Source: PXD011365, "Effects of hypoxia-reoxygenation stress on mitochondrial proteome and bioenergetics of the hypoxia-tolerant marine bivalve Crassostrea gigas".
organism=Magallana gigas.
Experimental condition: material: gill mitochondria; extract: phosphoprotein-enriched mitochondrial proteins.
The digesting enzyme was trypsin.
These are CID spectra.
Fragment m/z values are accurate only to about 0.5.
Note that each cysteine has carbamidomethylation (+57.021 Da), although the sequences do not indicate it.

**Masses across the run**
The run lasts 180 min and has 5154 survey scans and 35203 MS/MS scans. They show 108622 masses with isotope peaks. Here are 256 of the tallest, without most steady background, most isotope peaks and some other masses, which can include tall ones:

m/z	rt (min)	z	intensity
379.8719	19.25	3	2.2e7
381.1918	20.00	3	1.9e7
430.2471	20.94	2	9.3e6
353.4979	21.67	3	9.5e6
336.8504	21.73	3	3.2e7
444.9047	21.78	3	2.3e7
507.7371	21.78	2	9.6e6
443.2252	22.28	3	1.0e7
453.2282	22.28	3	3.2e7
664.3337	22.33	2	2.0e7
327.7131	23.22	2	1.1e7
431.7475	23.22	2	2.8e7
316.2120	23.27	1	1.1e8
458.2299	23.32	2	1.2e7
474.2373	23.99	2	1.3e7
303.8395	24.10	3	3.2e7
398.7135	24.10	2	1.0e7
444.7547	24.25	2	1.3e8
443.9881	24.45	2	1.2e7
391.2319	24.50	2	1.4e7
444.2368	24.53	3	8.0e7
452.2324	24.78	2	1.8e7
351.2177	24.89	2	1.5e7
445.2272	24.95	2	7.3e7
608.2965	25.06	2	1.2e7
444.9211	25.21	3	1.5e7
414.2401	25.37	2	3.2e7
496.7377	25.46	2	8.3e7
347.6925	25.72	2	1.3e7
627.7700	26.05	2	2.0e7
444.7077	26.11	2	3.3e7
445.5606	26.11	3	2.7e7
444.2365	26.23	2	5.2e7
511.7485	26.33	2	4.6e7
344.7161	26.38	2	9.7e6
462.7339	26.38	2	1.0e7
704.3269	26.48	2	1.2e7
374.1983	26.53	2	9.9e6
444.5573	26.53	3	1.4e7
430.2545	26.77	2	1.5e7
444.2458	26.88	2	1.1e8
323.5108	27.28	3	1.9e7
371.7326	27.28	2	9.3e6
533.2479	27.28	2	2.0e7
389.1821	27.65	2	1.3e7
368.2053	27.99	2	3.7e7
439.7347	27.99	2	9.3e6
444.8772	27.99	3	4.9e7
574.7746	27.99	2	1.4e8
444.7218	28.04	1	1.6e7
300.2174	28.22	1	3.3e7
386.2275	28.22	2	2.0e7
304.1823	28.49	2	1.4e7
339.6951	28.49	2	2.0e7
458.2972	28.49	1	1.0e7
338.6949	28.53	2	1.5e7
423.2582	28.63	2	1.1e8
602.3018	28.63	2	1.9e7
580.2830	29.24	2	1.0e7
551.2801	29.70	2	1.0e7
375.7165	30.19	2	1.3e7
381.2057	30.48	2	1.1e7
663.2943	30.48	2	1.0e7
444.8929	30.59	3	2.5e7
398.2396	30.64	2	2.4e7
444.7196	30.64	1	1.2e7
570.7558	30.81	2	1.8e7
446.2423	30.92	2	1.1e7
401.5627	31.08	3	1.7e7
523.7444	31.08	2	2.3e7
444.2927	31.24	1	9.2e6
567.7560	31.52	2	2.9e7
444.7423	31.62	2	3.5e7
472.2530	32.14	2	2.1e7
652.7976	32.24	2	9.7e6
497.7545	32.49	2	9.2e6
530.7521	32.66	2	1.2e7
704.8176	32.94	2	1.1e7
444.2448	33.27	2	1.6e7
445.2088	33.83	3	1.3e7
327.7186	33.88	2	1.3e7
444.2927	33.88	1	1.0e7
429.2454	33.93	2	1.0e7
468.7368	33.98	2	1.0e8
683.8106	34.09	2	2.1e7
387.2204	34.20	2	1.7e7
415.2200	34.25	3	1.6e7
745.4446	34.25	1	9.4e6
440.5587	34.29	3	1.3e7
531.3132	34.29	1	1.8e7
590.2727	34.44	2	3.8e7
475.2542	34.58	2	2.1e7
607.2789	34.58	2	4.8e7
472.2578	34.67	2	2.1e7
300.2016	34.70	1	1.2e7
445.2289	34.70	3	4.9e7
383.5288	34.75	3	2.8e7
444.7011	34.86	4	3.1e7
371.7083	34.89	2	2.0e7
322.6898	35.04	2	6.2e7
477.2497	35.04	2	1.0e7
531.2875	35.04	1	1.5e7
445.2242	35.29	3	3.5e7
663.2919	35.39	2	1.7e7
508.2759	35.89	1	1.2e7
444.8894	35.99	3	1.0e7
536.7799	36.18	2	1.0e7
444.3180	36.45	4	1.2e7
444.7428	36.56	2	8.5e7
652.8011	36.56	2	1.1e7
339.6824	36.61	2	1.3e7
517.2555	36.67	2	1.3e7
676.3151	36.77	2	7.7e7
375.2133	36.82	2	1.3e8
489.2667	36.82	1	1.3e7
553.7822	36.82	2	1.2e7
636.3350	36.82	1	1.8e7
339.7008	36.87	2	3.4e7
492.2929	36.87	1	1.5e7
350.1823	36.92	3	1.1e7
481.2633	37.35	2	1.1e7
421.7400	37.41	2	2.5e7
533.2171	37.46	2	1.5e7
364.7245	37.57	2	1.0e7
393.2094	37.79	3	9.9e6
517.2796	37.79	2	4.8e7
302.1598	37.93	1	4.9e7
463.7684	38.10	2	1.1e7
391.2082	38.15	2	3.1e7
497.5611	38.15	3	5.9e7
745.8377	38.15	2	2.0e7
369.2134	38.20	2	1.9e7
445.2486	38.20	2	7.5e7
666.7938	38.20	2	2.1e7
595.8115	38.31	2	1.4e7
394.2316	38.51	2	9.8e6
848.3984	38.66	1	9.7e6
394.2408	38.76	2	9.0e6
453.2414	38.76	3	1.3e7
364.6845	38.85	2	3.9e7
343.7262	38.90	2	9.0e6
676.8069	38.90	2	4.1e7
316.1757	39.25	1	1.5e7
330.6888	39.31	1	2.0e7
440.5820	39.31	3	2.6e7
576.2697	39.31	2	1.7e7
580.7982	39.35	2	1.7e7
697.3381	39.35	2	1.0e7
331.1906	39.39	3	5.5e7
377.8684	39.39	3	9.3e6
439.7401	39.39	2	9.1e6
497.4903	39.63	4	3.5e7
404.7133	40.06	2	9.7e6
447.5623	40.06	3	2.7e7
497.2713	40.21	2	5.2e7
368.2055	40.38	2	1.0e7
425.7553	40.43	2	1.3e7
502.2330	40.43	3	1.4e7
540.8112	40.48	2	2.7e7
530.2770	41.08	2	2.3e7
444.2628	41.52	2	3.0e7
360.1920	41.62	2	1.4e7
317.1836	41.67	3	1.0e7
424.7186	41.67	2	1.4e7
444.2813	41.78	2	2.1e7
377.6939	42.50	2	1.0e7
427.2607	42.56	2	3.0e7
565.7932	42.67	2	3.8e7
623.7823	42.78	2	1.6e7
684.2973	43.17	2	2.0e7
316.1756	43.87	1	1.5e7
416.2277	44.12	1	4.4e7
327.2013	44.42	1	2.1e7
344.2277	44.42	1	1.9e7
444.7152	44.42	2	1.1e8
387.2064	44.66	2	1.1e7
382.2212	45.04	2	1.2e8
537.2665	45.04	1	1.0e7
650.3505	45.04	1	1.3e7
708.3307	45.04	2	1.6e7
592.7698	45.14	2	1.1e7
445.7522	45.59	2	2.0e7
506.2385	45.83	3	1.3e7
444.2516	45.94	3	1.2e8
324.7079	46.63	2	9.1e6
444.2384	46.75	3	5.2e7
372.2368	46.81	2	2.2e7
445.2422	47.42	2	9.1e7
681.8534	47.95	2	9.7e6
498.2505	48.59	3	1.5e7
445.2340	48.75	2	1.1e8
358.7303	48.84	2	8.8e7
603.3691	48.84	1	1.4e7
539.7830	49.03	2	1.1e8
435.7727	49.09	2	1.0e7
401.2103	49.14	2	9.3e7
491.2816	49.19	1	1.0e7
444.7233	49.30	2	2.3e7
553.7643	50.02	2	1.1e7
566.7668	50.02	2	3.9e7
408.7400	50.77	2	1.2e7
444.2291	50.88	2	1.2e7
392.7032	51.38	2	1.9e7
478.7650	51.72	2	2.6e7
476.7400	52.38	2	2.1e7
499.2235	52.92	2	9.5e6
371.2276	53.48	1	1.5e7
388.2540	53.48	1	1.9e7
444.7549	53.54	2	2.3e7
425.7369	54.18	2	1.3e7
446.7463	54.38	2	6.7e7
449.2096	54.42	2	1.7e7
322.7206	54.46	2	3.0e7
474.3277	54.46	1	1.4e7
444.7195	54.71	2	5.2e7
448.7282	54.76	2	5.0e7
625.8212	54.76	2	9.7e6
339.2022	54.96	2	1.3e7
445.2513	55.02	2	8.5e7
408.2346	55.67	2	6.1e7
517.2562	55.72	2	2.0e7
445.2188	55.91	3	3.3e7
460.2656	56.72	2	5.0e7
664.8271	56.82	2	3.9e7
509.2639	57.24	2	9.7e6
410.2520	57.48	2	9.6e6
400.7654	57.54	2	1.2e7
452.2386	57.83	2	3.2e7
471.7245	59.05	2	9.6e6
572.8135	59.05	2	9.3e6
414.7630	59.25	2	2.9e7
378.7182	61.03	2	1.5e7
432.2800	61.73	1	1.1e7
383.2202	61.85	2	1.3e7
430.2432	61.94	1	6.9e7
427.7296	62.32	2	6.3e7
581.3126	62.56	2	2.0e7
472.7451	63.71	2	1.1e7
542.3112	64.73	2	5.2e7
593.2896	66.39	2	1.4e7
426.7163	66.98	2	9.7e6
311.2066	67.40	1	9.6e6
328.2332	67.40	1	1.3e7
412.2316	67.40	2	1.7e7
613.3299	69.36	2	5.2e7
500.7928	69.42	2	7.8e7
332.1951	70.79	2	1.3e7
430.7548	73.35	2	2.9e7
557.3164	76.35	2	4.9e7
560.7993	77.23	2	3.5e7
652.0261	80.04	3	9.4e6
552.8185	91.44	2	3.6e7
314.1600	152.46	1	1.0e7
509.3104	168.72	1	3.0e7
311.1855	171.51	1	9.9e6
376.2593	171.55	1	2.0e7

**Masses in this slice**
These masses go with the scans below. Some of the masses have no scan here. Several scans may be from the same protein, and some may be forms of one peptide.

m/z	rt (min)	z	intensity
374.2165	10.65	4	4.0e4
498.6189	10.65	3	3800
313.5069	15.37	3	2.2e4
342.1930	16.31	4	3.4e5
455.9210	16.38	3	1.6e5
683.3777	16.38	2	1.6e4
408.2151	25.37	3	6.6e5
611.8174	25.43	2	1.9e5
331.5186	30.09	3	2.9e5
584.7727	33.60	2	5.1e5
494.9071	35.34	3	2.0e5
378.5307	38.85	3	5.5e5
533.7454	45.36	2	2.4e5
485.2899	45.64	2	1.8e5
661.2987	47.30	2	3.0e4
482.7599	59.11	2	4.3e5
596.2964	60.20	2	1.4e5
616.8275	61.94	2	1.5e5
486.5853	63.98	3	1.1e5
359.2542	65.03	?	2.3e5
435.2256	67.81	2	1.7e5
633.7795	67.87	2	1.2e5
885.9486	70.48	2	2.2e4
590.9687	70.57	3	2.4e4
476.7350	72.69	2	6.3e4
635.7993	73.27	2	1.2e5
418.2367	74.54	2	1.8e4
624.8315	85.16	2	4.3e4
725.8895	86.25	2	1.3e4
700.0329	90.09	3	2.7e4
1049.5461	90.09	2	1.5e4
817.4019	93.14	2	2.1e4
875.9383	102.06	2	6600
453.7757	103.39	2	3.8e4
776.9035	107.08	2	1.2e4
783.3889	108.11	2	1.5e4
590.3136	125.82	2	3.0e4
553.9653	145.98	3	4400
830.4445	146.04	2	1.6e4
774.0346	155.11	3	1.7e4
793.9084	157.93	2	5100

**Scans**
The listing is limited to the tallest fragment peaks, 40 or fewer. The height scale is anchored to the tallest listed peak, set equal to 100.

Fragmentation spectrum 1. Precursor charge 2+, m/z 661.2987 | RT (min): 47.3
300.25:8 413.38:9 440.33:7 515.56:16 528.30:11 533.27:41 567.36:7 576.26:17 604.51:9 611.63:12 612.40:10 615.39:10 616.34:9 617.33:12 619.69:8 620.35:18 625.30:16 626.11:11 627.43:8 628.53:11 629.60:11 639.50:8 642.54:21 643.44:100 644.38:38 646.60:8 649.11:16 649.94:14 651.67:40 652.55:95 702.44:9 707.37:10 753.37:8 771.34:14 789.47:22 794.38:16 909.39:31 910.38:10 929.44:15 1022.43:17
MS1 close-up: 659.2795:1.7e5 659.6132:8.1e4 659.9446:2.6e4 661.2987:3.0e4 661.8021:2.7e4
Fragment annotation: 533.27 y4 | 620.35 y5 +S | 707.37 y6 +S | 794.38 y7 +S | 909.39 y8 +D | 1022.43 y9 +I | 576.26 y10^2+ +E | 300.25 b3 +GIE | 413.38 b4 +I | 528.30 b5 +D | 615.39 b6 +S | 702.44 b7 +S | 789.47 b8 +S | 567.36 y10-H2O^2+ | 771.34 b8-H2O | 652.55 p-H2O^2+ | 910.38 y8 isotope
Match: GIEIDSSSPECK (prob. 99%)
From: Vacuolar protein sorting-associated protein VTA1-like protein (CGI_10005568, K1QZX3, Magallana gigas)

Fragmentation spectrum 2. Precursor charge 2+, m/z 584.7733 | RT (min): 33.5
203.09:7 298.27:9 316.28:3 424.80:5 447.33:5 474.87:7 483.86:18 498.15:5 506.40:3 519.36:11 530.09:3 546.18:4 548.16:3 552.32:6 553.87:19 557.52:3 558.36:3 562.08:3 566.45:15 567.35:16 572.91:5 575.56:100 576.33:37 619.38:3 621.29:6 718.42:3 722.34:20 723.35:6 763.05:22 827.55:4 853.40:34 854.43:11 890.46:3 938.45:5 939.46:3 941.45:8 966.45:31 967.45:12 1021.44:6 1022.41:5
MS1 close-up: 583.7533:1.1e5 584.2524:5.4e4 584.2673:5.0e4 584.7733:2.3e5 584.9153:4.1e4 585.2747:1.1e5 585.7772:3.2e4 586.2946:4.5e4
Fragment annotation: 506.40 y4 | 621.29 y5 +D | 722.34 y6 +T | 853.40 y7 +M | 966.45 y8 +I | 483.86 y8^2+ | 203.09 b2 +TT | 316.28 b3 +I | 447.33 b4 +M | 548.16 b5 +T | 1022.41 b9 | 298.27 b3-H2O | 575.56 p-H2O^2+ | 723.35 y6 isotope | 854.43 y7 isotope | 967.45 y8 isotope
Match: TTIMTDETEK (prob. 99%)
From: ADAM10 endopeptidase (CGI_10004989, K1PX12, Magallana gigas)

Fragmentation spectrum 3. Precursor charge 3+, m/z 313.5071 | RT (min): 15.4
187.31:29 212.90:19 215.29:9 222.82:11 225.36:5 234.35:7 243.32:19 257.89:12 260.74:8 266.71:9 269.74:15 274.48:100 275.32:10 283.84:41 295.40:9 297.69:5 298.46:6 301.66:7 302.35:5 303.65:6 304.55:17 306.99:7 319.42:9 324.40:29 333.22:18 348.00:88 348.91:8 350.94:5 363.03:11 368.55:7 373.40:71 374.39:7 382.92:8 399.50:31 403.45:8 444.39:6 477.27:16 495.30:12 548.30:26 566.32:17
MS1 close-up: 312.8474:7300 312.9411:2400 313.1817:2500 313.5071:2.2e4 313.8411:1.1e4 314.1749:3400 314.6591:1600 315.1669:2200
Fragment annotation: 274.48 y2 +VR | 373.40 y3 +V | 187.31 y3^2+ | 444.39 y4 +A | 222.82 y4^2+ | 495.30 b4 | 566.32 b5 +A | 283.84 b5^2+ | 333.22 b6^2+ +V | 382.92 b7^2+ +V | 324.40 b6-H2O^2+ | 374.39 y3 isotope
Match: EHEVAVVR (prob. 95%)
From: 2-oxoglutarate dehydrogenase, mitochondrial (A0A8W8HM48, Magallana gigas)

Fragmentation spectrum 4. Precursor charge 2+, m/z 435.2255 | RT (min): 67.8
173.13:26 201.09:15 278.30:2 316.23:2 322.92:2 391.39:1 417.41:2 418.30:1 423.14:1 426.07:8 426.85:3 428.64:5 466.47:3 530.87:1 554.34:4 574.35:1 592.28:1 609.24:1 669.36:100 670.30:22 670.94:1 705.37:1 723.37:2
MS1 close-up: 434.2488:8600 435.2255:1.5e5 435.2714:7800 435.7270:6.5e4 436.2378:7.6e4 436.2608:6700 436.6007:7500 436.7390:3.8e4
Fragment annotation: 554.34 y4 | 669.36 y5 +D | 201.09 b2 +SI | 592.28 b5 +DYL | 723.37 b6 +M | 574.35 b5-H2O | 705.37 b6-H2O | 173.13 a2 | 426.07 p-H2O^2+ | 670.30 y5 isotope
Match: SIDYLMK (prob. 99%)
From: Tetratricopeptide repeat protein 29 (CGI_10003812, K1QIL7, Magallana gigas)

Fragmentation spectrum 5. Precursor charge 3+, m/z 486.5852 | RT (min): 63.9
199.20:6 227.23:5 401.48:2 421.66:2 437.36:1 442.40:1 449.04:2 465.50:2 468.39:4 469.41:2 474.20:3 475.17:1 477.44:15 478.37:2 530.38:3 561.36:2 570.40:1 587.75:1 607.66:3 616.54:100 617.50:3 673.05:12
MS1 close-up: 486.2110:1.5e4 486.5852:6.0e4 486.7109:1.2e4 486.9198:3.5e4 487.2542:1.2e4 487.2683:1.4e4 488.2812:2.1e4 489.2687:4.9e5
Fragment annotation: 421.66 y8^2+ | 530.38 y10^2+ +SM | 616.54 y12^2+ +GD | 673.05 y13^2+ +L | 449.04 y13^3+ | 227.23 b2 +LL | 468.39 b5-H2O | 199.20 a2
Match: LLGDSMTGITNHAK (prob. 99%)
From: Talin-1 (A0A8W8NQ89, Magallana gigas)

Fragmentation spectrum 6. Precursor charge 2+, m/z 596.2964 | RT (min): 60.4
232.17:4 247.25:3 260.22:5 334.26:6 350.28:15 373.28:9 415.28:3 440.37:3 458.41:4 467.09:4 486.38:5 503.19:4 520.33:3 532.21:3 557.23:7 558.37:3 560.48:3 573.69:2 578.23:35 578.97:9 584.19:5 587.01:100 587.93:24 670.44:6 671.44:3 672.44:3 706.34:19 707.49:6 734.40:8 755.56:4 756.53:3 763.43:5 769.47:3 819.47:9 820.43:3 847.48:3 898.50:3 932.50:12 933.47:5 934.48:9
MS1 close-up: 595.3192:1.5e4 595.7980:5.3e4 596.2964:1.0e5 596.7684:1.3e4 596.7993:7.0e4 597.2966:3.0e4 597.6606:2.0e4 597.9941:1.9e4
Fragment annotation: 520.33 y5 | 706.34 y7 +GE | 819.47 y8 +L | 932.50 y9 +L | 260.22 b2 +CV | 373.28 b3 +L | 486.38 b4 +L | 672.44 b6 +GE | 232.17 a2 | 587.01 p-H2O^2+ | 707.49 y7 isotope | 820.43 y8 isotope | 933.47 y9 isotope
Match: CVLLGEGCVGK (prob. 90%)
From: Ras-related protein Rab-21 (CGI_10008385, K1PDE3, Magallana gigas)

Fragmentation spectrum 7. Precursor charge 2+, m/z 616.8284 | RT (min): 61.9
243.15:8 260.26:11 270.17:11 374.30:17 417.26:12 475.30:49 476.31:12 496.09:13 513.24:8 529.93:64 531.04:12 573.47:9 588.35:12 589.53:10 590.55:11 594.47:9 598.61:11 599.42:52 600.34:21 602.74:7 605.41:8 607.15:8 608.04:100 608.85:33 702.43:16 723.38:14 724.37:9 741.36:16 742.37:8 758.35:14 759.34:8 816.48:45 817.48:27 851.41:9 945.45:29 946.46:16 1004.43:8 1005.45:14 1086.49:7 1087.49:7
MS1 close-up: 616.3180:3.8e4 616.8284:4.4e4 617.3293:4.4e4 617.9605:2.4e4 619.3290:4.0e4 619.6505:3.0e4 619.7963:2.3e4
Fragment annotation: 260.26 y2 +LK | 374.30 y3 +N | 475.30 y4 +T | 588.35 y5 +I | 702.43 y6 +N | 816.48 y7 +N | 945.45 y8 +E | 529.93 y9^2+ +L | 573.47 y10^2+ +S | 417.26 b4 | 758.35 b7 +NNI | 1086.49 b10 +TNL | 243.15 y2-NH3 | 270.17 b3-H2O | 513.24 b5-H2O | 741.36 b7-NH3 | 608.04 p-H2O^2+ | 476.31 y4 isotope | 742.37 b7-NH3 isotope | 759.34 b7 isotope | 817.48 y7 isotope | 946.46 y8 isotope
Match: SSLENNITNLK (prob. 99%)
From: Uncharacterized protein (A0A8W8KMN9, Magallana gigas)

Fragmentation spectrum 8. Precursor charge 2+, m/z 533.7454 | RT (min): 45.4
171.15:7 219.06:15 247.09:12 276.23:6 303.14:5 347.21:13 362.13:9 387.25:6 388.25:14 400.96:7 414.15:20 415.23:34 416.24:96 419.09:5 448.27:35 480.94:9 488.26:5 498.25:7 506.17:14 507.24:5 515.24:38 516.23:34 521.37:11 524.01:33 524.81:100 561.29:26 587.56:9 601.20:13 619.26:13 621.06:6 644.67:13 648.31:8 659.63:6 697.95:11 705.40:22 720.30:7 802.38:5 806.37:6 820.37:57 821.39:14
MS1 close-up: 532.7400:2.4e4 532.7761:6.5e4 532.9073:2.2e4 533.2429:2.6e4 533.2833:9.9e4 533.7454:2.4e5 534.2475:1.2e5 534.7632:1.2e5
Fragment annotation: 276.23 y2 +TR | 347.21 y3 +A | 448.27 y4 +T | 561.29 y5 +I | 648.31 y6 +S | 705.40 y7 +G | 820.37 y8 +D | 247.09 b2 +DM | 362.13 b3 +D | 419.09 b4 +G | 506.17 b5 +S | 619.26 b6 +I | 720.30 b7 +T | 802.38 y8-H2O | 488.26 b5-H2O | 601.20 b6-H2O | 219.06 a2 | 524.81 p-H2O^2+ | 507.24 b5 isotope | 821.39 y8 isotope
Match: DMDGSITATR (prob. 99%)
From: Myosin-I heavy chain (A0A8W8N7M1, Magallana gigas)

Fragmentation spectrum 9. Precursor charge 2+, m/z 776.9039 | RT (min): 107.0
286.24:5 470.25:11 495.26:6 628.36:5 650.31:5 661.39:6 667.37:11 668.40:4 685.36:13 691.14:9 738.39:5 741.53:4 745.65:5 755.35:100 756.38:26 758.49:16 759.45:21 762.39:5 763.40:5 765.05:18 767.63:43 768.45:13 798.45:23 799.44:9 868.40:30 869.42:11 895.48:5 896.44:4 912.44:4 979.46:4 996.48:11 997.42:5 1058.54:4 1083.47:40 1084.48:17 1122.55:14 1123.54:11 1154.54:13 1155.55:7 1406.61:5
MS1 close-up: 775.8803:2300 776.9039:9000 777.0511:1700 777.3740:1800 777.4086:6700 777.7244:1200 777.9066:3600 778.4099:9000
Fragment annotation: 495.26 y4 | 755.35 y6 +PY | 868.40 y7 +L | 996.48 y8 +Q | 1083.47 y9 +S | 1154.54 y10 +A | 286.24 b3 +LGD | 470.25 b5 +LA | 685.36 b7 +SQ | 798.45 b8 +L | 895.48 b9 +P | 1058.54 b10 +Y | 1406.61 b13 +SNF | 738.39 y6-NH3 | 979.46 y8-NH3 | 667.37 b7-H2O | 767.63 p-H2O^2+ | 756.38 y6 isotope | 799.44 b8 isotope | 869.42 y7 isotope | 997.42 y8 isotope | 1084.48 y9 isotope | 1155.55 y10 isotope
Match: LGDLASQLPYSNFK (prob. 99%)
From: GEM-interacting protein (CGI_10014639, K1Q9R3, Magallana gigas)

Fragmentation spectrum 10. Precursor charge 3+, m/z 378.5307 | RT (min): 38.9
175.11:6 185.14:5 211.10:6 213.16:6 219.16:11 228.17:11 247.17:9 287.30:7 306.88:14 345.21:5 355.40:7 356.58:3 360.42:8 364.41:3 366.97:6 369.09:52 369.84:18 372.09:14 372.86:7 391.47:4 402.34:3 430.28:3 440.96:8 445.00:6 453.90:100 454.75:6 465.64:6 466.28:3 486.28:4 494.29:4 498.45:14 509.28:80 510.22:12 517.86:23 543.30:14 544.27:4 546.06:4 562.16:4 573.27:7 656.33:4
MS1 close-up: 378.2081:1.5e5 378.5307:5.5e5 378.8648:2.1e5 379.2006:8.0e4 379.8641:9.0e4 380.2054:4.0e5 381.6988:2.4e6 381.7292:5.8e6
Fragment annotation: 486.28 y4 | 573.27 y5 +S | 287.30 y5^2+ | 372.09 y7^2+ +GI | 453.90 y8^2+ +Y | 517.86 y9^2+ +Q | 228.17 b2 +VQ | 494.29 b9^2+ | 211.10 b2-NH3 | 430.28 b4-H2O | 543.30 b5-H2O | 544.27 b5-H2O isotope
Match: VQYGISMAHK (prob. 99%)
From: Tetratricopeptide repeat protein 29 (CGI_10003812, K1QIL7, Magallana gigas)

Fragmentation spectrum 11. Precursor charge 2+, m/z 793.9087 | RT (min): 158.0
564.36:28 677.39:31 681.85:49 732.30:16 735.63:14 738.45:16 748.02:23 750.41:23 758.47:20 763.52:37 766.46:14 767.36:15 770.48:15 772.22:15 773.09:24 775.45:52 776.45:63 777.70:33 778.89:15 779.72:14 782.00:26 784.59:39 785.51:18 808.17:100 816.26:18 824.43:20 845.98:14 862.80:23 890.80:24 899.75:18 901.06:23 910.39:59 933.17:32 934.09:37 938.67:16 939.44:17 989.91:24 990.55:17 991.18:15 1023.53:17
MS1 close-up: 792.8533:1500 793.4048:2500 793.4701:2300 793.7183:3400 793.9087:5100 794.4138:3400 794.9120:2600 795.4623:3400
Fragment annotation: 763.52 y6 | 910.39 y7 +F | 1023.53 y8 +L | 681.85 y11^2+ +PEL | 738.45 y12^2+ +L | 564.36 b5 | 677.39 b6 +L | 824.43 b7 +F | 938.67 b8 +N | 784.59 p-H2O^2+
Match: (pyro)-QLPELLFNMEELK (prob. 99%)
From: Membrane-associated protein Hem (A0A8W8N5M6, Magallana gigas)

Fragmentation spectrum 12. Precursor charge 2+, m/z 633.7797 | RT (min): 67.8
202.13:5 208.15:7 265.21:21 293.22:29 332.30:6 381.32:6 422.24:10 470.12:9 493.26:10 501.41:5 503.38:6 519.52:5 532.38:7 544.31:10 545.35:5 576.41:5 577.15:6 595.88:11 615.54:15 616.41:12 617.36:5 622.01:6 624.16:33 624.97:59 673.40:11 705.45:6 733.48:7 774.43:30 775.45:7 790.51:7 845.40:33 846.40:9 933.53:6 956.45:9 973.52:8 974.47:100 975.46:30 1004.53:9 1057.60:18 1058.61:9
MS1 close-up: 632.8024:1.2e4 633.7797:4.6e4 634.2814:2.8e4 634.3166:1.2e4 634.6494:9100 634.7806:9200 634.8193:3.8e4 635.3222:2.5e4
Fragment annotation: 381.32 y3 +FSK | 544.31 y4 +Y | 673.40 y5 +E | 774.43 y6 +T | 845.40 y7 +A | 974.47 y8 +E | 293.22 b2 +YE | 422.24 b3 +E | 493.26 b4 +A | 956.45 y8-H2O | 576.41 b5-H2O | 705.45 b6-H2O | 265.21 a2 | 624.97 p-H2O^2+ | 775.45 y6 isotope | 846.40 y7 isotope | 975.46 y8 isotope
Match: YEEATEYFSK (prob. 99%)
From: Tetratricopeptide repeat protein 29 (CGI_10003812, K1QIL7, Magallana gigas)

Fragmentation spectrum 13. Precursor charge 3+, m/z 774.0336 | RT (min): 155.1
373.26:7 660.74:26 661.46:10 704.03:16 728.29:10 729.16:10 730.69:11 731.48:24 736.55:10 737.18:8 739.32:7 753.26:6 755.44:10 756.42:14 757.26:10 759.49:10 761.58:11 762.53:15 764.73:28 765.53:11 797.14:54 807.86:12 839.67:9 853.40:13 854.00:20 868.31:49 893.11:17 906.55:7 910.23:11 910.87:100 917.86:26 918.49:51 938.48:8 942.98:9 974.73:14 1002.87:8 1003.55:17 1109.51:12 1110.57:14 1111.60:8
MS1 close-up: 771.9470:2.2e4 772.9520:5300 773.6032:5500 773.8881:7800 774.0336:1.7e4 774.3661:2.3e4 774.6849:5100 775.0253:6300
Fragment annotation: 704.03 y12^2+ | 797.14 y13^2+ +W | 853.40 y14^2+ +L | 917.86 y15^2+ +E | 974.73 y16^2+ +I | 1002.87 y17^2+ +G | 373.26 b3 +(ac)-SWG | 728.29 b6 +IEL | 660.74 b10^2+
Match: (ac)-SWGIELWDQYDTIASHTQK (prob. 90%)
From: Formin-binding protein 1-like protein (A0A8W8KZG0, Magallana gigas)

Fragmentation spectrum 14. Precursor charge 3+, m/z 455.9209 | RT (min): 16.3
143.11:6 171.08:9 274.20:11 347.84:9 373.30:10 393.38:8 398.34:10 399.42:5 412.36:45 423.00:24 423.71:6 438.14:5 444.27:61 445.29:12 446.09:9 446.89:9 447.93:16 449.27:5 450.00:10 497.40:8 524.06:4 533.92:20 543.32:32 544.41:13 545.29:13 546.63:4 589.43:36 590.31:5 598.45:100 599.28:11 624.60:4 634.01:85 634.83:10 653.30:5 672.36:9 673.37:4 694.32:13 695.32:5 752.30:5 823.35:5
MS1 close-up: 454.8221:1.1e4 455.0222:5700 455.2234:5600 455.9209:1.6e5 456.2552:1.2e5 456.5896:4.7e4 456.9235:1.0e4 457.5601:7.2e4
Relative to scan 3, this peptide measures about 427.24 Da heavier. Shared peaks include that scan's y2, y3 and y4. Shifted by that mass, divided by the ion's charge: that scan's b5^2+ to 497.40 (b9^2+ here), b6^2+ to 546.63 (b10^2+ here).
Fragment annotation: 274.20 y2 +VR | 373.30 y3 +V | 444.27 y4 +A | 543.32 y5 +V | 672.36 y6 +E | 533.92 y9^2+ +KEH | 598.45 y10^2+ +E | 634.01 y11^2+ +A | 423.00 y11^3+ | 171.08 b2 +VA | 694.32 b6 | 347.84 b6^2+ | 823.35 b7 +E | 412.36 b7^2+ | 497.40 b9^2+ +VA | 546.63 b10^2+ +V | 589.43 y10-H2O^2+ | 143.11 a2 | 450.00 p-H2O^3+ | 445.29 y4 isotope | 544.41 y5 isotope | 673.37 y6 isotope | 695.32 b6 isotope
Match: VAEKEHEVAVVR (prob. 99%)
From: 2-oxoglutarate dehydrogenase, mitochondrial (A0A8W8HM48, Magallana gigas)

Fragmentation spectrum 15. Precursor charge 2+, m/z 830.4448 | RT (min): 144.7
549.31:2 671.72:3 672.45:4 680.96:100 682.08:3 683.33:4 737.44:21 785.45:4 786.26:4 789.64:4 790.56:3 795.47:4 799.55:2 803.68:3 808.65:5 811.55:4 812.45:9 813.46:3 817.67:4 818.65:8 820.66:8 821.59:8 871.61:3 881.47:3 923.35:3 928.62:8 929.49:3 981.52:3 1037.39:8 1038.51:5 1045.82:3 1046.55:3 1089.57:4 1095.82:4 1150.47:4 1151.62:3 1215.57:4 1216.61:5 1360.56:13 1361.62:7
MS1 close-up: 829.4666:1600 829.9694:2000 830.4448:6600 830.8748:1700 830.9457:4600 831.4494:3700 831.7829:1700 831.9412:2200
Fragment annotation: 549.31 y5 | 923.35 y8 +TCI | 1037.39 y9 +N | 1150.47 y10 +I | 1360.56 y12 +PI | 680.96 y12^2+ | 981.52 b9-NH3 | 737.44 b7 or y13^2+ | 1038.51 y9 isotope | 1151.62 y10 isotope | 1361.62 y12 isotope
Match: SVIPIINTCIDGMVK (prob. 90%)
From: Formin-binding protein 1-like protein (A0A8W8KZG0, Magallana gigas)

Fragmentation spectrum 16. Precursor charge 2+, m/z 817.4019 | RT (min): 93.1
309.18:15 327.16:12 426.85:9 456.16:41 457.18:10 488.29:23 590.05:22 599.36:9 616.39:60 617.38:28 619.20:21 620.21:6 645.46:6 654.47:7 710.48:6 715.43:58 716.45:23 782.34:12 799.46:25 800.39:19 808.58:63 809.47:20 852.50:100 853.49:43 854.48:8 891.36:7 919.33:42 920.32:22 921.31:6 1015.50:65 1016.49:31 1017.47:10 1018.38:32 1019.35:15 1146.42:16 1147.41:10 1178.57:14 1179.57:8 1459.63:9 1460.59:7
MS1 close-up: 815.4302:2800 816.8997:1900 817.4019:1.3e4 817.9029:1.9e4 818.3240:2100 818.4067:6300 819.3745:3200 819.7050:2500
Fragment annotation: 488.29 y4 | 616.39 y5 +Q | 715.43 y6 +V | 852.50 y7 +H | 426.85 y7^2+ | 1015.50 y8 +Y | 1178.57 y9 +Y | 590.05 y9^2+ | 654.47 y10^2+ +E | 327.16 b3 +(pyro)-QSQ | 456.16 b4 +E | 619.20 b5 +Y | 782.34 b6 +Y | 919.33 b7 +H | 1018.38 b8 +V | 1146.42 b9 +Q | 1459.63 b12 +SLI | 599.36 y5-NH3 | 645.46 y10-H2O^2+ | 309.18 b3-H2O | 891.36 a7 | 808.58 p-H2O^2+ | 457.18 b4 isotope | 617.38 y5 isotope | 620.21 b5 isotope | 716.45 y6 isotope | 853.49 y7 isotope | 920.32 b7 isotope | 1016.49 y8 isotope | 1019.35 b8 isotope | 1147.41 b9 isotope | 1179.57 y9 isotope | 1460.59 b12 isotope
Match: (pyro)-QSQEYYHVQSLIR (prob. 99%)
From: 2-oxoglutarate dehydrogenase, mitochondrial (A0A8W8HM48, Magallana gigas)

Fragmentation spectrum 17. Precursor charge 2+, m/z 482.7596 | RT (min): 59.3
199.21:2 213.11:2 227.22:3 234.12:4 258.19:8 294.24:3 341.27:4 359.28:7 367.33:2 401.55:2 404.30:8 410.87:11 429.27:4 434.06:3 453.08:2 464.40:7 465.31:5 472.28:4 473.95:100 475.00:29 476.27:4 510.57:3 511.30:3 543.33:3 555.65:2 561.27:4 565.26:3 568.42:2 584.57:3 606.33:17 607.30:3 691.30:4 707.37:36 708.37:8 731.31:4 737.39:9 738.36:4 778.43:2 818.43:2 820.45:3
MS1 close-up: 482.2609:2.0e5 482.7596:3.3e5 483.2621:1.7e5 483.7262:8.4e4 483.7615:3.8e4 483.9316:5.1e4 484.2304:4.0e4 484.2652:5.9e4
Fragment annotation: 234.12 y2 +SK | 404.30 y4 +GL | 606.33 y6 +MA | 707.37 y7 +T | 820.45 y8 +L | 410.87 y8^2+ | 258.19 b3 +SGL | 359.28 b4 +T | 561.27 b6 +MA | 731.31 b8 +GL | 818.43 b9 +S | 341.27 b4-H2O | 472.28 b5-H2O | 543.33 b6-H2O | 473.95 p-H2O^2+ | 607.30 y6 isotope | 708.37 y7 isotope
Match: SGLTMAGLSK (prob. 99%)
From: Talin-1 (A0A8W8NQ89, Magallana gigas)

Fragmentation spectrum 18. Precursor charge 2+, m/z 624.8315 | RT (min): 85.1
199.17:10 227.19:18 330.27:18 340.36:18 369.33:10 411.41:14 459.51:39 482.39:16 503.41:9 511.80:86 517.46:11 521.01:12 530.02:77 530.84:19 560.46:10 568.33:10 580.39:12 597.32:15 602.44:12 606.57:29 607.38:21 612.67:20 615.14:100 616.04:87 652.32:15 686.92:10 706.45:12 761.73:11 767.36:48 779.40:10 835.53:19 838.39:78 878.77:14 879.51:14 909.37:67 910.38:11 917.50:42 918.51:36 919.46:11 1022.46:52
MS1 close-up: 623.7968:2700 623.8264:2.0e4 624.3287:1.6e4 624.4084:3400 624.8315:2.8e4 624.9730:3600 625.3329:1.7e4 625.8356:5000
Fragment annotation: 652.32 y5 | 767.36 y6 +D | 838.39 y7 +A | 909.37 y8 +A | 1022.46 y9 +L | 511.80 y9^2+ | 568.33 y10^2+ +L | 227.19 b2 +LL | 340.36 b3 +L | 411.41 b4 +A | 482.39 b5 +A | 597.32 b6 +D | 199.17 a2 | 910.38 y8 isotope
Match: LLLAADNSFER (prob. 99%)
From: PH domain-containing protein (A0A8W8HS27, Magallana gigas)

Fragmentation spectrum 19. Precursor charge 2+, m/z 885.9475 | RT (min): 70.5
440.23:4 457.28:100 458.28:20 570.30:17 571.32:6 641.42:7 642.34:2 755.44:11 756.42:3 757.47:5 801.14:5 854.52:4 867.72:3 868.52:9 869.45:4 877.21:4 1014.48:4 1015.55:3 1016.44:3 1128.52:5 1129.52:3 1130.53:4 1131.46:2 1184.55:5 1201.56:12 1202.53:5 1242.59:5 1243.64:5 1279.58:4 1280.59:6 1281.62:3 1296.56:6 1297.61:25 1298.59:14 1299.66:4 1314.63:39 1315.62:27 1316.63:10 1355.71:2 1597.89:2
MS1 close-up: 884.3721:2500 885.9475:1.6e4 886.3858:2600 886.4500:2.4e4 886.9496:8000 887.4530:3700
Fragment annotation: 457.28 y4 | 570.30 y5 +L | 641.42 y6 +A | 755.44 y7 +N | 854.52 y8 +V | 1014.48 y9 +C | 1128.52 y10 +N | 1242.59 y11 +N | 1355.71 y12 +L | 1016.44 b10 | 1130.53 b11 +N | 1201.56 b12 +A | 1314.63 b13 +L | 440.23 y4-NH3 | 1184.55 b12-NH3 | 1296.56 b13-H2O | 1297.61 b13-NH3 | 458.28 y4 isotope | 571.32 y5 isotope | 642.34 y6 isotope | 756.42 y7 isotope | 1015.55 y9 isotope | 1129.52 y10 isotope | 1131.46 b11 isotope | 1202.53 b12 isotope | 1243.64 y11 isotope | 1298.59 b13-NH3 isotope | 1315.62 b13 isotope
Match: AVSSALNNCVNALPGQR (prob. 99%)
From: Talin-1 (A0A8W8NQ89, Magallana gigas)

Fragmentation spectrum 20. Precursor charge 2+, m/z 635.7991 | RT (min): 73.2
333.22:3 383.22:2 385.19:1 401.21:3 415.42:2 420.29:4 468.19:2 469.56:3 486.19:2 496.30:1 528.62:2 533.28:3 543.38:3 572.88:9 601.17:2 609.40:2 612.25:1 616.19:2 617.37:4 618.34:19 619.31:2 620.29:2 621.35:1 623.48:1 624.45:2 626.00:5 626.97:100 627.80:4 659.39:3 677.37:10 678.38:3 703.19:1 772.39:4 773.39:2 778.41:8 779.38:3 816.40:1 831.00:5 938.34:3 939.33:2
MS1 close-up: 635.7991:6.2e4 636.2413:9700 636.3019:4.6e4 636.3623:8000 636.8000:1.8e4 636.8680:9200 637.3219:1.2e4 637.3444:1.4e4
Fragment annotation: 420.29 y3 +CLK | 533.28 y4 +L | 620.29 y5 +S | 677.37 y6 +G | 778.41 y7 +T | 938.34 y8 +C | 543.38 y9^2+ +F | 333.22 b3 +QGF | 659.39 y6-H2O | 626.97 p-H2O^2+ | 678.38 y6 isotope | 779.38 y7 isotope | 939.33 y8 isotope
Match: QGFCTGSLCLK (prob. 99%)
From: ADAM10 endopeptidase (CGI_10004989, K1PX12, Magallana gigas)

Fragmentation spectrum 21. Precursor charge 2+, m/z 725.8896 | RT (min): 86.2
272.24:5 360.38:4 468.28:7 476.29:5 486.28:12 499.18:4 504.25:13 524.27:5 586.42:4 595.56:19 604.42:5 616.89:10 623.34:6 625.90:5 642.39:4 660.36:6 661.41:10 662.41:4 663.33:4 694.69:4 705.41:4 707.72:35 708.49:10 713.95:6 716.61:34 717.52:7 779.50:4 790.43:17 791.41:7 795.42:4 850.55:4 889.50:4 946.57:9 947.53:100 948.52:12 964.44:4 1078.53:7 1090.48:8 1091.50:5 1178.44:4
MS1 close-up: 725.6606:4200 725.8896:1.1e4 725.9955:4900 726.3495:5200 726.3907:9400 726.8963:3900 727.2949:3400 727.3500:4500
Fragment annotation: 524.27 y4 | 623.34 y5 +V | 779.50 y7 +GV | 850.55 y8 +A | 947.53 y9 +P | 1078.53 y10 +M | 625.90 y12^2+ +TA | 504.25 b5 | 705.41 y6-NH3 | 616.89 y12-H2O^2+ | 486.28 b5-H2O | 476.29 a5 | 716.61 p-H2O^2+ | 948.52 y9 isotope
Match: VTTAMPAGVVTFTR (prob. 99%)
From: poly(ADP-ribose) glycohydrolase (A0A8W8MIN1, Magallana gigas)

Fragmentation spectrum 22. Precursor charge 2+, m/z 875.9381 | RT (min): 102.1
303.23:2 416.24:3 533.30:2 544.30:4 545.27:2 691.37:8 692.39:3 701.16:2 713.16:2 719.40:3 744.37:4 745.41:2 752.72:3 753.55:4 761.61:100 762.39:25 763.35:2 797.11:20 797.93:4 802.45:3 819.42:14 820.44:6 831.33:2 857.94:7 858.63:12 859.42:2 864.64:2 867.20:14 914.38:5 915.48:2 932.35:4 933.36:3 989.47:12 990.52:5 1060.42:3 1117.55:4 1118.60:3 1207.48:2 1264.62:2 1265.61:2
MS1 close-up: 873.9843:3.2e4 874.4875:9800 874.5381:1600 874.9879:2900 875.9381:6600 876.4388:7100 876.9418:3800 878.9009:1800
Fragment annotation: 303.23 y2 +QR | 416.24 y3 +I | 544.30 y4 +Q | 691.37 y5 +F | 819.42 y6 +Q | 989.47 y8 +GI | 1117.55 y9 +Q | 1264.62 y10 +F | 761.61 y12^2+ +PC | 797.11 y13^2+ +A | 932.35 b9 | 1060.42 b10 +Q | 1207.48 b11 +F | 744.37 b7-H2O | 914.38 b9-H2O | 867.20 p-H2O^2+ | 545.27 y4 isotope | 692.39 y5 isotope | 820.44 y6 isotope | 990.52 y8 isotope | 1118.60 y9 isotope | 1265.61 y10 isotope
Match: GTAPCFQGIQFQIQR (prob. 99%)
From: ADAM10 endopeptidase (CGI_10004989, K1PX12, Magallana gigas)

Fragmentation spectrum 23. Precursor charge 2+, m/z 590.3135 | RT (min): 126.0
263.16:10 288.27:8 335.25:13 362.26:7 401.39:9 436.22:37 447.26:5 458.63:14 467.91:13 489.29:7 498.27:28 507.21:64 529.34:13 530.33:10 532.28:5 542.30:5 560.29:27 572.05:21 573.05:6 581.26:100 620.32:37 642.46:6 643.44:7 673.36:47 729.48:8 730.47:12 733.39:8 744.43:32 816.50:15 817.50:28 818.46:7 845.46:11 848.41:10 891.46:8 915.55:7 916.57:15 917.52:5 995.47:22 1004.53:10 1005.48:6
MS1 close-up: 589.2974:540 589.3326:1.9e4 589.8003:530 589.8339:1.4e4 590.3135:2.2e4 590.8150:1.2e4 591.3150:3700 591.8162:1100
Fragment annotation: 335.25 y2 +CR | 436.22 y3 +T | 507.21 y4 +A | 620.32 y5 +L | 733.39 y6 +L | 848.41 y7 +D | 995.47 y8 +F | 498.27 y8^2+ | 447.26 b4 | 560.29 b5 +L | 673.36 b6 +L | 744.43 b7 +A | 845.46 b8 +T | 1005.48 b9 +C | 542.30 b5-H2O | 532.28 a5 | 817.50 a8 | 581.26 p-H2O^2+
Match: AIFDLLATCR (prob. 99%)
From: Talin-1 (A0A8W8NQ89, Magallana gigas)

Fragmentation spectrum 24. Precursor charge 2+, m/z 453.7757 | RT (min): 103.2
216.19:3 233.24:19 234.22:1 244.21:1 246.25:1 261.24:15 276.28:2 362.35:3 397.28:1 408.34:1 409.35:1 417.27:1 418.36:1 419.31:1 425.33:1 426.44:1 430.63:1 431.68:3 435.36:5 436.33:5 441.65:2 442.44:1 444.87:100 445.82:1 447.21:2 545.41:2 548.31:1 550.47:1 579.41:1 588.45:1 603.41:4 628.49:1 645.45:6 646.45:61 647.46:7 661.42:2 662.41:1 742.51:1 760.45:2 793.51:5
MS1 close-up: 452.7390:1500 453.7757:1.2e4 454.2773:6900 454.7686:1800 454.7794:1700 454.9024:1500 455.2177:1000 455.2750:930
Fragment annotation: 545.41 y4 | 646.45 y5 +T | 793.51 y6 +F | 261.24 b2 +LF | 362.35 b3 +T | 661.42 b5 +WI | 233.24 a2 | 444.87 p-H2O^2+ | 647.46 y5 isotope
Match: LFTWIVK (prob. 99%)
From: Myosin-I heavy chain (A0A8W8N7M1, Magallana gigas)

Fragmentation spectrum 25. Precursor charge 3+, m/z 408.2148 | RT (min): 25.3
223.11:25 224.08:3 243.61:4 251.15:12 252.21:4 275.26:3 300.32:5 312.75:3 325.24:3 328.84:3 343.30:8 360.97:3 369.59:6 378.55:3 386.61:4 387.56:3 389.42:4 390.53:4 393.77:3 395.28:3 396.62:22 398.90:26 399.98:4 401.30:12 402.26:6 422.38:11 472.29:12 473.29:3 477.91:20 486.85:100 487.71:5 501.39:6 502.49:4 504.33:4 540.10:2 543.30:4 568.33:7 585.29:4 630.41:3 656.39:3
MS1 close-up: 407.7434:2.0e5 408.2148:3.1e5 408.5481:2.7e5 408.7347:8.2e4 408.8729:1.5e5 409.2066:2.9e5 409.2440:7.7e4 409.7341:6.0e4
Fragment annotation: 275.26 y2 +KK | 501.39 y4 +PE | 422.38 y8^2+ | 486.85 y9^2+ +E | 568.33 y10^2+ +Y | 251.15 b2 +SY | 477.91 y9-H2O^2+ | 401.30 b8-H2O^2+ | 223.11 a2
Match: SYEAGTLPEKK (prob. 99%)
From: Talin-1 (A0A8W8NQ89, Magallana gigas)

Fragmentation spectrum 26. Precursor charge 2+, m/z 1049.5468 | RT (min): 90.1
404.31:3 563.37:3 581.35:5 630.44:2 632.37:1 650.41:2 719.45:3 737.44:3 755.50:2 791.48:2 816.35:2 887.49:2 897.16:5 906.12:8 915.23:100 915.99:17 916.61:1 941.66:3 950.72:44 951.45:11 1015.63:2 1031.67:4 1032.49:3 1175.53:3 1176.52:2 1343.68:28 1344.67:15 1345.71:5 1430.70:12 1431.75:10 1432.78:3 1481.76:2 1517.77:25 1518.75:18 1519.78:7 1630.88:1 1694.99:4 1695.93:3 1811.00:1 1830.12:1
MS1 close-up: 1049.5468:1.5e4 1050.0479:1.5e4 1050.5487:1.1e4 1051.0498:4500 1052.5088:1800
Fragment annotation: 404.31 y4 | 630.44 y6 +LI | 887.49 y8 +EQ | 1015.63 y9 +Q | 1175.53 y10 +C | 1343.68 y12 +PA | 1430.70 y13 +S | 1517.77 y14 +S | 915.23 y17^2+ +PTI | 950.72 y18^2+ +A | 581.35 b6 | 755.50 b8 +SS | 1694.99 b16 | 1811.00 y17-H2O | 906.12 y17-H2O^2+ | 941.66 y18-H2O^2+ | 563.37 b6-H2O | 650.41 b7-H2O | 737.44 b8-H2O | 1176.52 y10 isotope | 1344.67 y12 isotope | 1431.75 y13 isotope | 1518.75 y14 isotope | 1695.93 b16 isotope
Match: VVAPTISSPACQEQLIDAAK (prob. 99%)
From: Talin-1 (A0A8W8NQ89, Magallana gigas)

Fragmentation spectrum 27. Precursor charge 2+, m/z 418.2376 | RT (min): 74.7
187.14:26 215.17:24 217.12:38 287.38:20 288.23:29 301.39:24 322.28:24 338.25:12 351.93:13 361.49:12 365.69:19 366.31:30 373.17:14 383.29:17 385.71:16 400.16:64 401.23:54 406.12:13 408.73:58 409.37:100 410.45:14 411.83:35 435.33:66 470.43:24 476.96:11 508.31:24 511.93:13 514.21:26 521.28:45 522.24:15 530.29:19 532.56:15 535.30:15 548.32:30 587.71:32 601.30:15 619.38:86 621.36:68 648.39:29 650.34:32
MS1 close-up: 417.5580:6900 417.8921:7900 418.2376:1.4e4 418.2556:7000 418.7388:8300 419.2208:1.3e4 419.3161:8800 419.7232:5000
Fragment annotation: 322.28 y2 +FR | 435.33 y3 +L | 548.32 y4 +L | 619.38 y5 +A | 217.12 b2 +TD | 288.23 b3 +A | 514.21 b5 +LL | 383.29 b4-H2O | 409.37 p-H2O^2+
Match: TDALLFR (prob. 70%)
From: Guanylate cyclase (A0A8W8N3H0, Magallana gigas), if the peptide is right

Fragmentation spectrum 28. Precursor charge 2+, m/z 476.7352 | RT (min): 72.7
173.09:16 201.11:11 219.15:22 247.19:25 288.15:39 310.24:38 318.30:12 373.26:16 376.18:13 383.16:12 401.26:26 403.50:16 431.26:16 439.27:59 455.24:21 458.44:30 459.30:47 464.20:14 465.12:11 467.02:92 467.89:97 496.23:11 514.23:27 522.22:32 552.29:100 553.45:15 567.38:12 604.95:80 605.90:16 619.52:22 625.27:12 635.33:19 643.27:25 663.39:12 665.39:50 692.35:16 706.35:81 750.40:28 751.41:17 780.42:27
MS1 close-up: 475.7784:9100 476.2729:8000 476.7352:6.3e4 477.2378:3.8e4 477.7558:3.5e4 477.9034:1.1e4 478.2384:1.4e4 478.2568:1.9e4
Fragment annotation: 310.24 y2 +YK | 439.27 y3 +E | 552.29 y4 +L | 665.39 y5 +L | 780.42 y6 +D | 173.09 b2 +DG | 288.15 b3 +D | 401.26 b4 +L | 514.23 b5 +L | 643.27 b6 +E | 383.16 b4-H2O | 496.23 b5-H2O | 625.27 b6-H2O | 467.89 p-H2O^2+ | 553.45 y4 isotope
Match: DGDLLEYK (prob. 99%)
From: Talin-1 (A0A8W8NQ89, Magallana gigas)

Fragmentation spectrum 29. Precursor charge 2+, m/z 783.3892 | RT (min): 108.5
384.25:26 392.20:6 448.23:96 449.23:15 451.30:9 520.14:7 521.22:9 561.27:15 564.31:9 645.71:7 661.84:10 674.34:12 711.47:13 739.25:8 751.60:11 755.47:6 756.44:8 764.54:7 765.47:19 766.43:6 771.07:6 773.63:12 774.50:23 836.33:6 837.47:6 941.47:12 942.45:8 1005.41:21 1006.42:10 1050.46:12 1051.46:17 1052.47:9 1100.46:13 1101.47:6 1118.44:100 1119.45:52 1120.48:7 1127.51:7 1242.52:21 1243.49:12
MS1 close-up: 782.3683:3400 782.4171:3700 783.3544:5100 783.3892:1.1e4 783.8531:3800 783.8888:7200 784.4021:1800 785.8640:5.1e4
Fragment annotation: 448.23 y4 | 561.27 y5 +I | 674.34 y6 +L | 773.63 y7 +V | 1005.41 b9 | 1118.44 b10 +I | 755.47 y7-H2O | 756.44 y7-NH3 | 1100.46 b10-H2O | 774.50 p-H2O^2+ | 449.23 y4 isotope | 1006.42 b9 isotope
Match: FGLEGCEVLIPGM(ox)K (prob. 90%)
From: 2-oxoglutarate dehydrogenase, mitochondrial (A0A8W8HM48, Magallana gigas)

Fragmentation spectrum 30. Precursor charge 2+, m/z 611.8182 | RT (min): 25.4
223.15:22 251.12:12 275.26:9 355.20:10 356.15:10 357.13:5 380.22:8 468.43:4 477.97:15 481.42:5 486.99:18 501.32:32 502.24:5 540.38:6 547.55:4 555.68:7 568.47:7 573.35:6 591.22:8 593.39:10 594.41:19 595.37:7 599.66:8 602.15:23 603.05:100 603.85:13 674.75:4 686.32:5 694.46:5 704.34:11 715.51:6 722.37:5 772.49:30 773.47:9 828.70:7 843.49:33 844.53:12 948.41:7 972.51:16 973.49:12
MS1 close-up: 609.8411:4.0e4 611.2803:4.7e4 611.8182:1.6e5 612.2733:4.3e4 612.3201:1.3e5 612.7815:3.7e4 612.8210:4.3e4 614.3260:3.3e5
Same neutral mass as scan 25, in a different charge state and at about the same time. Recurring here: that scan's b2, y2, y4, y9^2+ and y10^2+.
Fragment annotation: 275.26 y2 +KK | 501.32 y4 +PE | 715.51 y6 +TL | 772.49 y7 +G | 843.49 y8 +A | 972.51 y9 +E | 486.99 y9^2+ | 568.47 y10^2+ +Y | 251.12 b2 +SY | 380.22 b3 +E | 722.37 b7 | 948.41 b9 +PE | 477.97 y9-H2O^2+ | 591.22 b6-H2O | 704.34 b7-H2O | 223.15 a2 | 603.05 p-H2O^2+ | 502.24 y4 isotope | 773.47 y7 isotope | 844.53 y8 isotope | 973.49 y9 isotope
Match: SYEAGTLPEKK (prob. 99%)
From: Talin-1 (A0A8W8NQ89, Magallana gigas)

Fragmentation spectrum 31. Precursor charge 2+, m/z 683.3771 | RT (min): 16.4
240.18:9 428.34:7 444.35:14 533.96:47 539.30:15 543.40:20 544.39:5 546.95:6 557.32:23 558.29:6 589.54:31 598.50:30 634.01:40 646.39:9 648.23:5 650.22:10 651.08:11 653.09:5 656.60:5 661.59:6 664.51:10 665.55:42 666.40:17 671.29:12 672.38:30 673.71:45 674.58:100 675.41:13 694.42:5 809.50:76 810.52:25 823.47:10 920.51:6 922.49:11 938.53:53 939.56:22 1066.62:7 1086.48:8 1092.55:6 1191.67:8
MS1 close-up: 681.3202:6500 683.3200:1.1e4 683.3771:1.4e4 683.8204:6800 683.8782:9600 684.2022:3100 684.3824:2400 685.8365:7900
Same neutral mass as scan 14, in a different charge state and at about the same time. The peaks in common include scan 14's b7, b10^2+, y4, y5, y6, y9^2+, y10^2+ and y11^2+.
Fragment annotation: 444.35 y4 | 543.40 y5 +V | 672.38 y6 +E | 809.50 y7 +H | 938.53 y8 +E | 1066.62 y9 +K | 533.96 y9^2+ | 598.50 y10^2+ +E | 634.01 y11^2+ +A | 428.34 b4 | 557.32 b5 +E | 694.42 b6 +H | 823.47 b7 +E | 922.49 b8 +V | 1092.55 b10 +AV | 546.95 b10^2+ | 1191.67 b11 +V | 920.51 y8-H2O | 589.54 y10-H2O^2+ | 539.30 b5-H2O | 674.58 p-H2O^2+ | 544.39 y5 isotope | 558.29 b5 isotope | 810.52 y7 isotope | 939.56 y8 isotope
Match: VAEKEHEVAVVR (prob. 99%)
From: 2-oxoglutarate dehydrogenase, mitochondrial (A0A8W8HM48, Magallana gigas)

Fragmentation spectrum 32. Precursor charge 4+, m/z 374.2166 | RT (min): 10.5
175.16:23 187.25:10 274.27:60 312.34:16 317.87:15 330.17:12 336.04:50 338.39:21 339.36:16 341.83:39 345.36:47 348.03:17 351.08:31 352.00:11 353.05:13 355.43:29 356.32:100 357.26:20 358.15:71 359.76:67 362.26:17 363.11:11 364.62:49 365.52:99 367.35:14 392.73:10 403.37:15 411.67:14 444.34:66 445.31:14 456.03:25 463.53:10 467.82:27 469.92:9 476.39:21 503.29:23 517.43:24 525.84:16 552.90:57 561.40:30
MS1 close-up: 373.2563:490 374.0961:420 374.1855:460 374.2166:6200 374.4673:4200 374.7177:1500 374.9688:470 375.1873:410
Compared with scan 14, this peptide measures about 128.10 Da heavier. Shared peaks include scan 14's y2 and y4. Shifted by that mass, divided by the ion's charge: that scan's b6^2+ to 411.67 (b7^2+ here), b7^2+ to 476.39 (b8^2+ here), b9^2+ to 561.40 (b10^2+ here).
Fragment annotation: 175.16 y1 +R | 274.27 y2 +V | 444.34 y4 +AV | 469.92 y8^2+ | 411.67 b7^2+ | 476.39 b8^2+ +E | 525.84 b9^2+ +V | 351.08 b9^3+ | 561.40 b10^2+ +A | 356.32 y9^3+ or y3-NH3 | 445.31 y4 isotope
Match: KVAEKEHEVAVVR (prob. 99%)
From: 2-oxoglutarate dehydrogenase, mitochondrial (A0A8W8HM48, Magallana gigas)

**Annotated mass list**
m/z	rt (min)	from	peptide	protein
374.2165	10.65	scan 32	KVAEKEHEVAVVR	2-oxoglutarate dehydrogenase, mitochondrial (A0A8W8HM48)
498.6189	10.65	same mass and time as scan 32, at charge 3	KVAEKEHEVAVVR	2-oxoglutarate dehydrogenase, mitochondrial (A0A8W8HM48)
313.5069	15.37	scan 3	EHEVAVVR	2-oxoglutarate dehydrogenase, mitochondrial (A0A8W8HM48)
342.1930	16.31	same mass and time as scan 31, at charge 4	VAEKEHEVAVVR	2-oxoglutarate dehydrogenase, mitochondrial (A0A8W8HM48)
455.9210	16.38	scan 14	VAEKEHEVAVVR	2-oxoglutarate dehydrogenase, mitochondrial (A0A8W8HM48)
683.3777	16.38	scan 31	VAEKEHEVAVVR	2-oxoglutarate dehydrogenase, mitochondrial (A0A8W8HM48)
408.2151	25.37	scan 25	SYEAGTLPEKK	Talin-1 (A0A8W8NQ89)
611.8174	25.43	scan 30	SYEAGTLPEKK	Talin-1 (A0A8W8NQ89)
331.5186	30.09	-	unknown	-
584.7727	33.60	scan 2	TTIMTDETEK	ADAM10 endopeptidase (K1PX12)
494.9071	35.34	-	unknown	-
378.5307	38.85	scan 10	VQYGISMAHK	Tetratricopeptide repeat protein 29 (K1QIL7)
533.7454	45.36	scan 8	DMDGSITATR	Myosin-I heavy chain (A0A8W8N7M1)
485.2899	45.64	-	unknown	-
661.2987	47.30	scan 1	GIEIDSSSPECK	Vacuolar protein sorting-associated protein VTA1-like protein (K1QZX3)
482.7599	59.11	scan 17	SGLTMAGLSK	Talin-1 (A0A8W8NQ89)
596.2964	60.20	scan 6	CVLLGEGCVGK	Ras-related protein Rab-21 (K1PDE3)
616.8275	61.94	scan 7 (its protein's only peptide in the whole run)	SSLENNITNLK	Uncharacterized protein (A0A8W8KMN9) (rests on one peptide)
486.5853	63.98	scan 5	LLGDSMTGITNHAK	Talin-1 (A0A8W8NQ89)
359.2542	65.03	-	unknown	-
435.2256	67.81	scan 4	SIDYLMK	Tetratricopeptide repeat protein 29 (K1QIL7)
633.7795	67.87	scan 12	YEEATEYFSK	Tetratricopeptide repeat protein 29 (K1QIL7)
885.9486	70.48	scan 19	AVSSALNNCVNALPGQR	Talin-1 (A0A8W8NQ89)
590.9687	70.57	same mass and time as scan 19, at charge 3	AVSSALNNCVNALPGQR	Talin-1 (A0A8W8NQ89)
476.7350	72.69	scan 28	DGDLLEYK	Talin-1 (A0A8W8NQ89)
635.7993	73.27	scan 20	QGFCTGSLCLK	ADAM10 endopeptidase (K1PX12)
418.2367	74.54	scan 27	TDALLFR (uncertain)	Guanylate cyclase (A0A8W8N3H0), if the peptide is right
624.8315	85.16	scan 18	LLLAADNSFER	PH domain-containing protein (A0A8W8HS27)
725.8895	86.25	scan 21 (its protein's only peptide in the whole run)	VTTAMPAGVVTFTR	poly(ADP-ribose) glycohydrolase (A0A8W8MIN1) (rests on one peptide)
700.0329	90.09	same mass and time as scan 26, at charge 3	VVAPTISSPACQEQLIDAAK	Talin-1 (A0A8W8NQ89)
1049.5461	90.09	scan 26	VVAPTISSPACQEQLIDAAK	Talin-1 (A0A8W8NQ89)
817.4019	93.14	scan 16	(pyro)-QSQEYYHVQSLIR	2-oxoglutarate dehydrogenase, mitochondrial (A0A8W8HM48)
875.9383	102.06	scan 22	GTAPCFQGIQFQIQR	ADAM10 endopeptidase (K1PX12)
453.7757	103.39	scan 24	LFTWIVK	Myosin-I heavy chain (A0A8W8N7M1)
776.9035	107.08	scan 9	LGDLASQLPYSNFK	GEM-interacting protein (K1Q9R3)
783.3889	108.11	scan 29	FGLEGCEVLIPGM(ox)K	2-oxoglutarate dehydrogenase, mitochondrial (A0A8W8HM48)
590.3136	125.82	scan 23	AIFDLLATCR	Talin-1 (A0A8W8NQ89)
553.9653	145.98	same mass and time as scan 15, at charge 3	SVIPIINTCIDGMVK	Formin-binding protein 1-like protein (A0A8W8KZG0)
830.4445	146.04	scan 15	SVIPIINTCIDGMVK	Formin-binding protein 1-like protein (A0A8W8KZG0)
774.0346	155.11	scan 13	(ac)-SWGIELWDQYDTIASHTQK	Formin-binding protein 1-like protein (A0A8W8KZG0)
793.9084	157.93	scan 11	(pyro)-QLPELLFNMEELK	Membrane-associated protein Hem (A0A8W8N5M6)

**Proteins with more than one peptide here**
- Scans 2, 20 and 22: 3 peptides of ADAM10 endopeptidase (CGI_10004989, K1PX12, Magallana gigas). These scans cover residues 237-261 and 564-574 of its 768 residues.
- Scans 3, 14, 16, 29, 31 and 32: 5 peptides of 2-oxoglutarate dehydrogenase, mitochondrial (A0A8W8HM48, Magallana gigas). These scans cover residues 98-110, 249-262 and 888-900 of its 1296 residues.
- Scans 4, 10 and 12: 3 peptides of Tetratricopeptide repeat protein 29 (CGI_10003812, K1QIL7, Magallana gigas). These scans cover residues 339-345, 376-385 and 404-413 of its 483 residues.
- Scans 5, 17, 19, 23, 25, 26, 28 and 30: 7 peptides of Talin-1 (A0A8W8NQ89, Magallana gigas). These scans cover residues 77-84, 709-728, 1177-1193, 1270-1279, 1388-1401, 2145-2155 and 2197-2206 of its 2537 residues.
- Scans 8 and 24: 2 peptides of Myosin-I heavy chain (A0A8W8N7M1, Magallana gigas). These scans cover residues 354-360 and 942-951 of its 1219 residues.
- Scans 13 and 15: 2 peptides of Formin-binding protein 1-like protein (A0A8W8KZG0, Magallana gigas). These scans cover residues 2-20 and 239-253 of its 596 residues.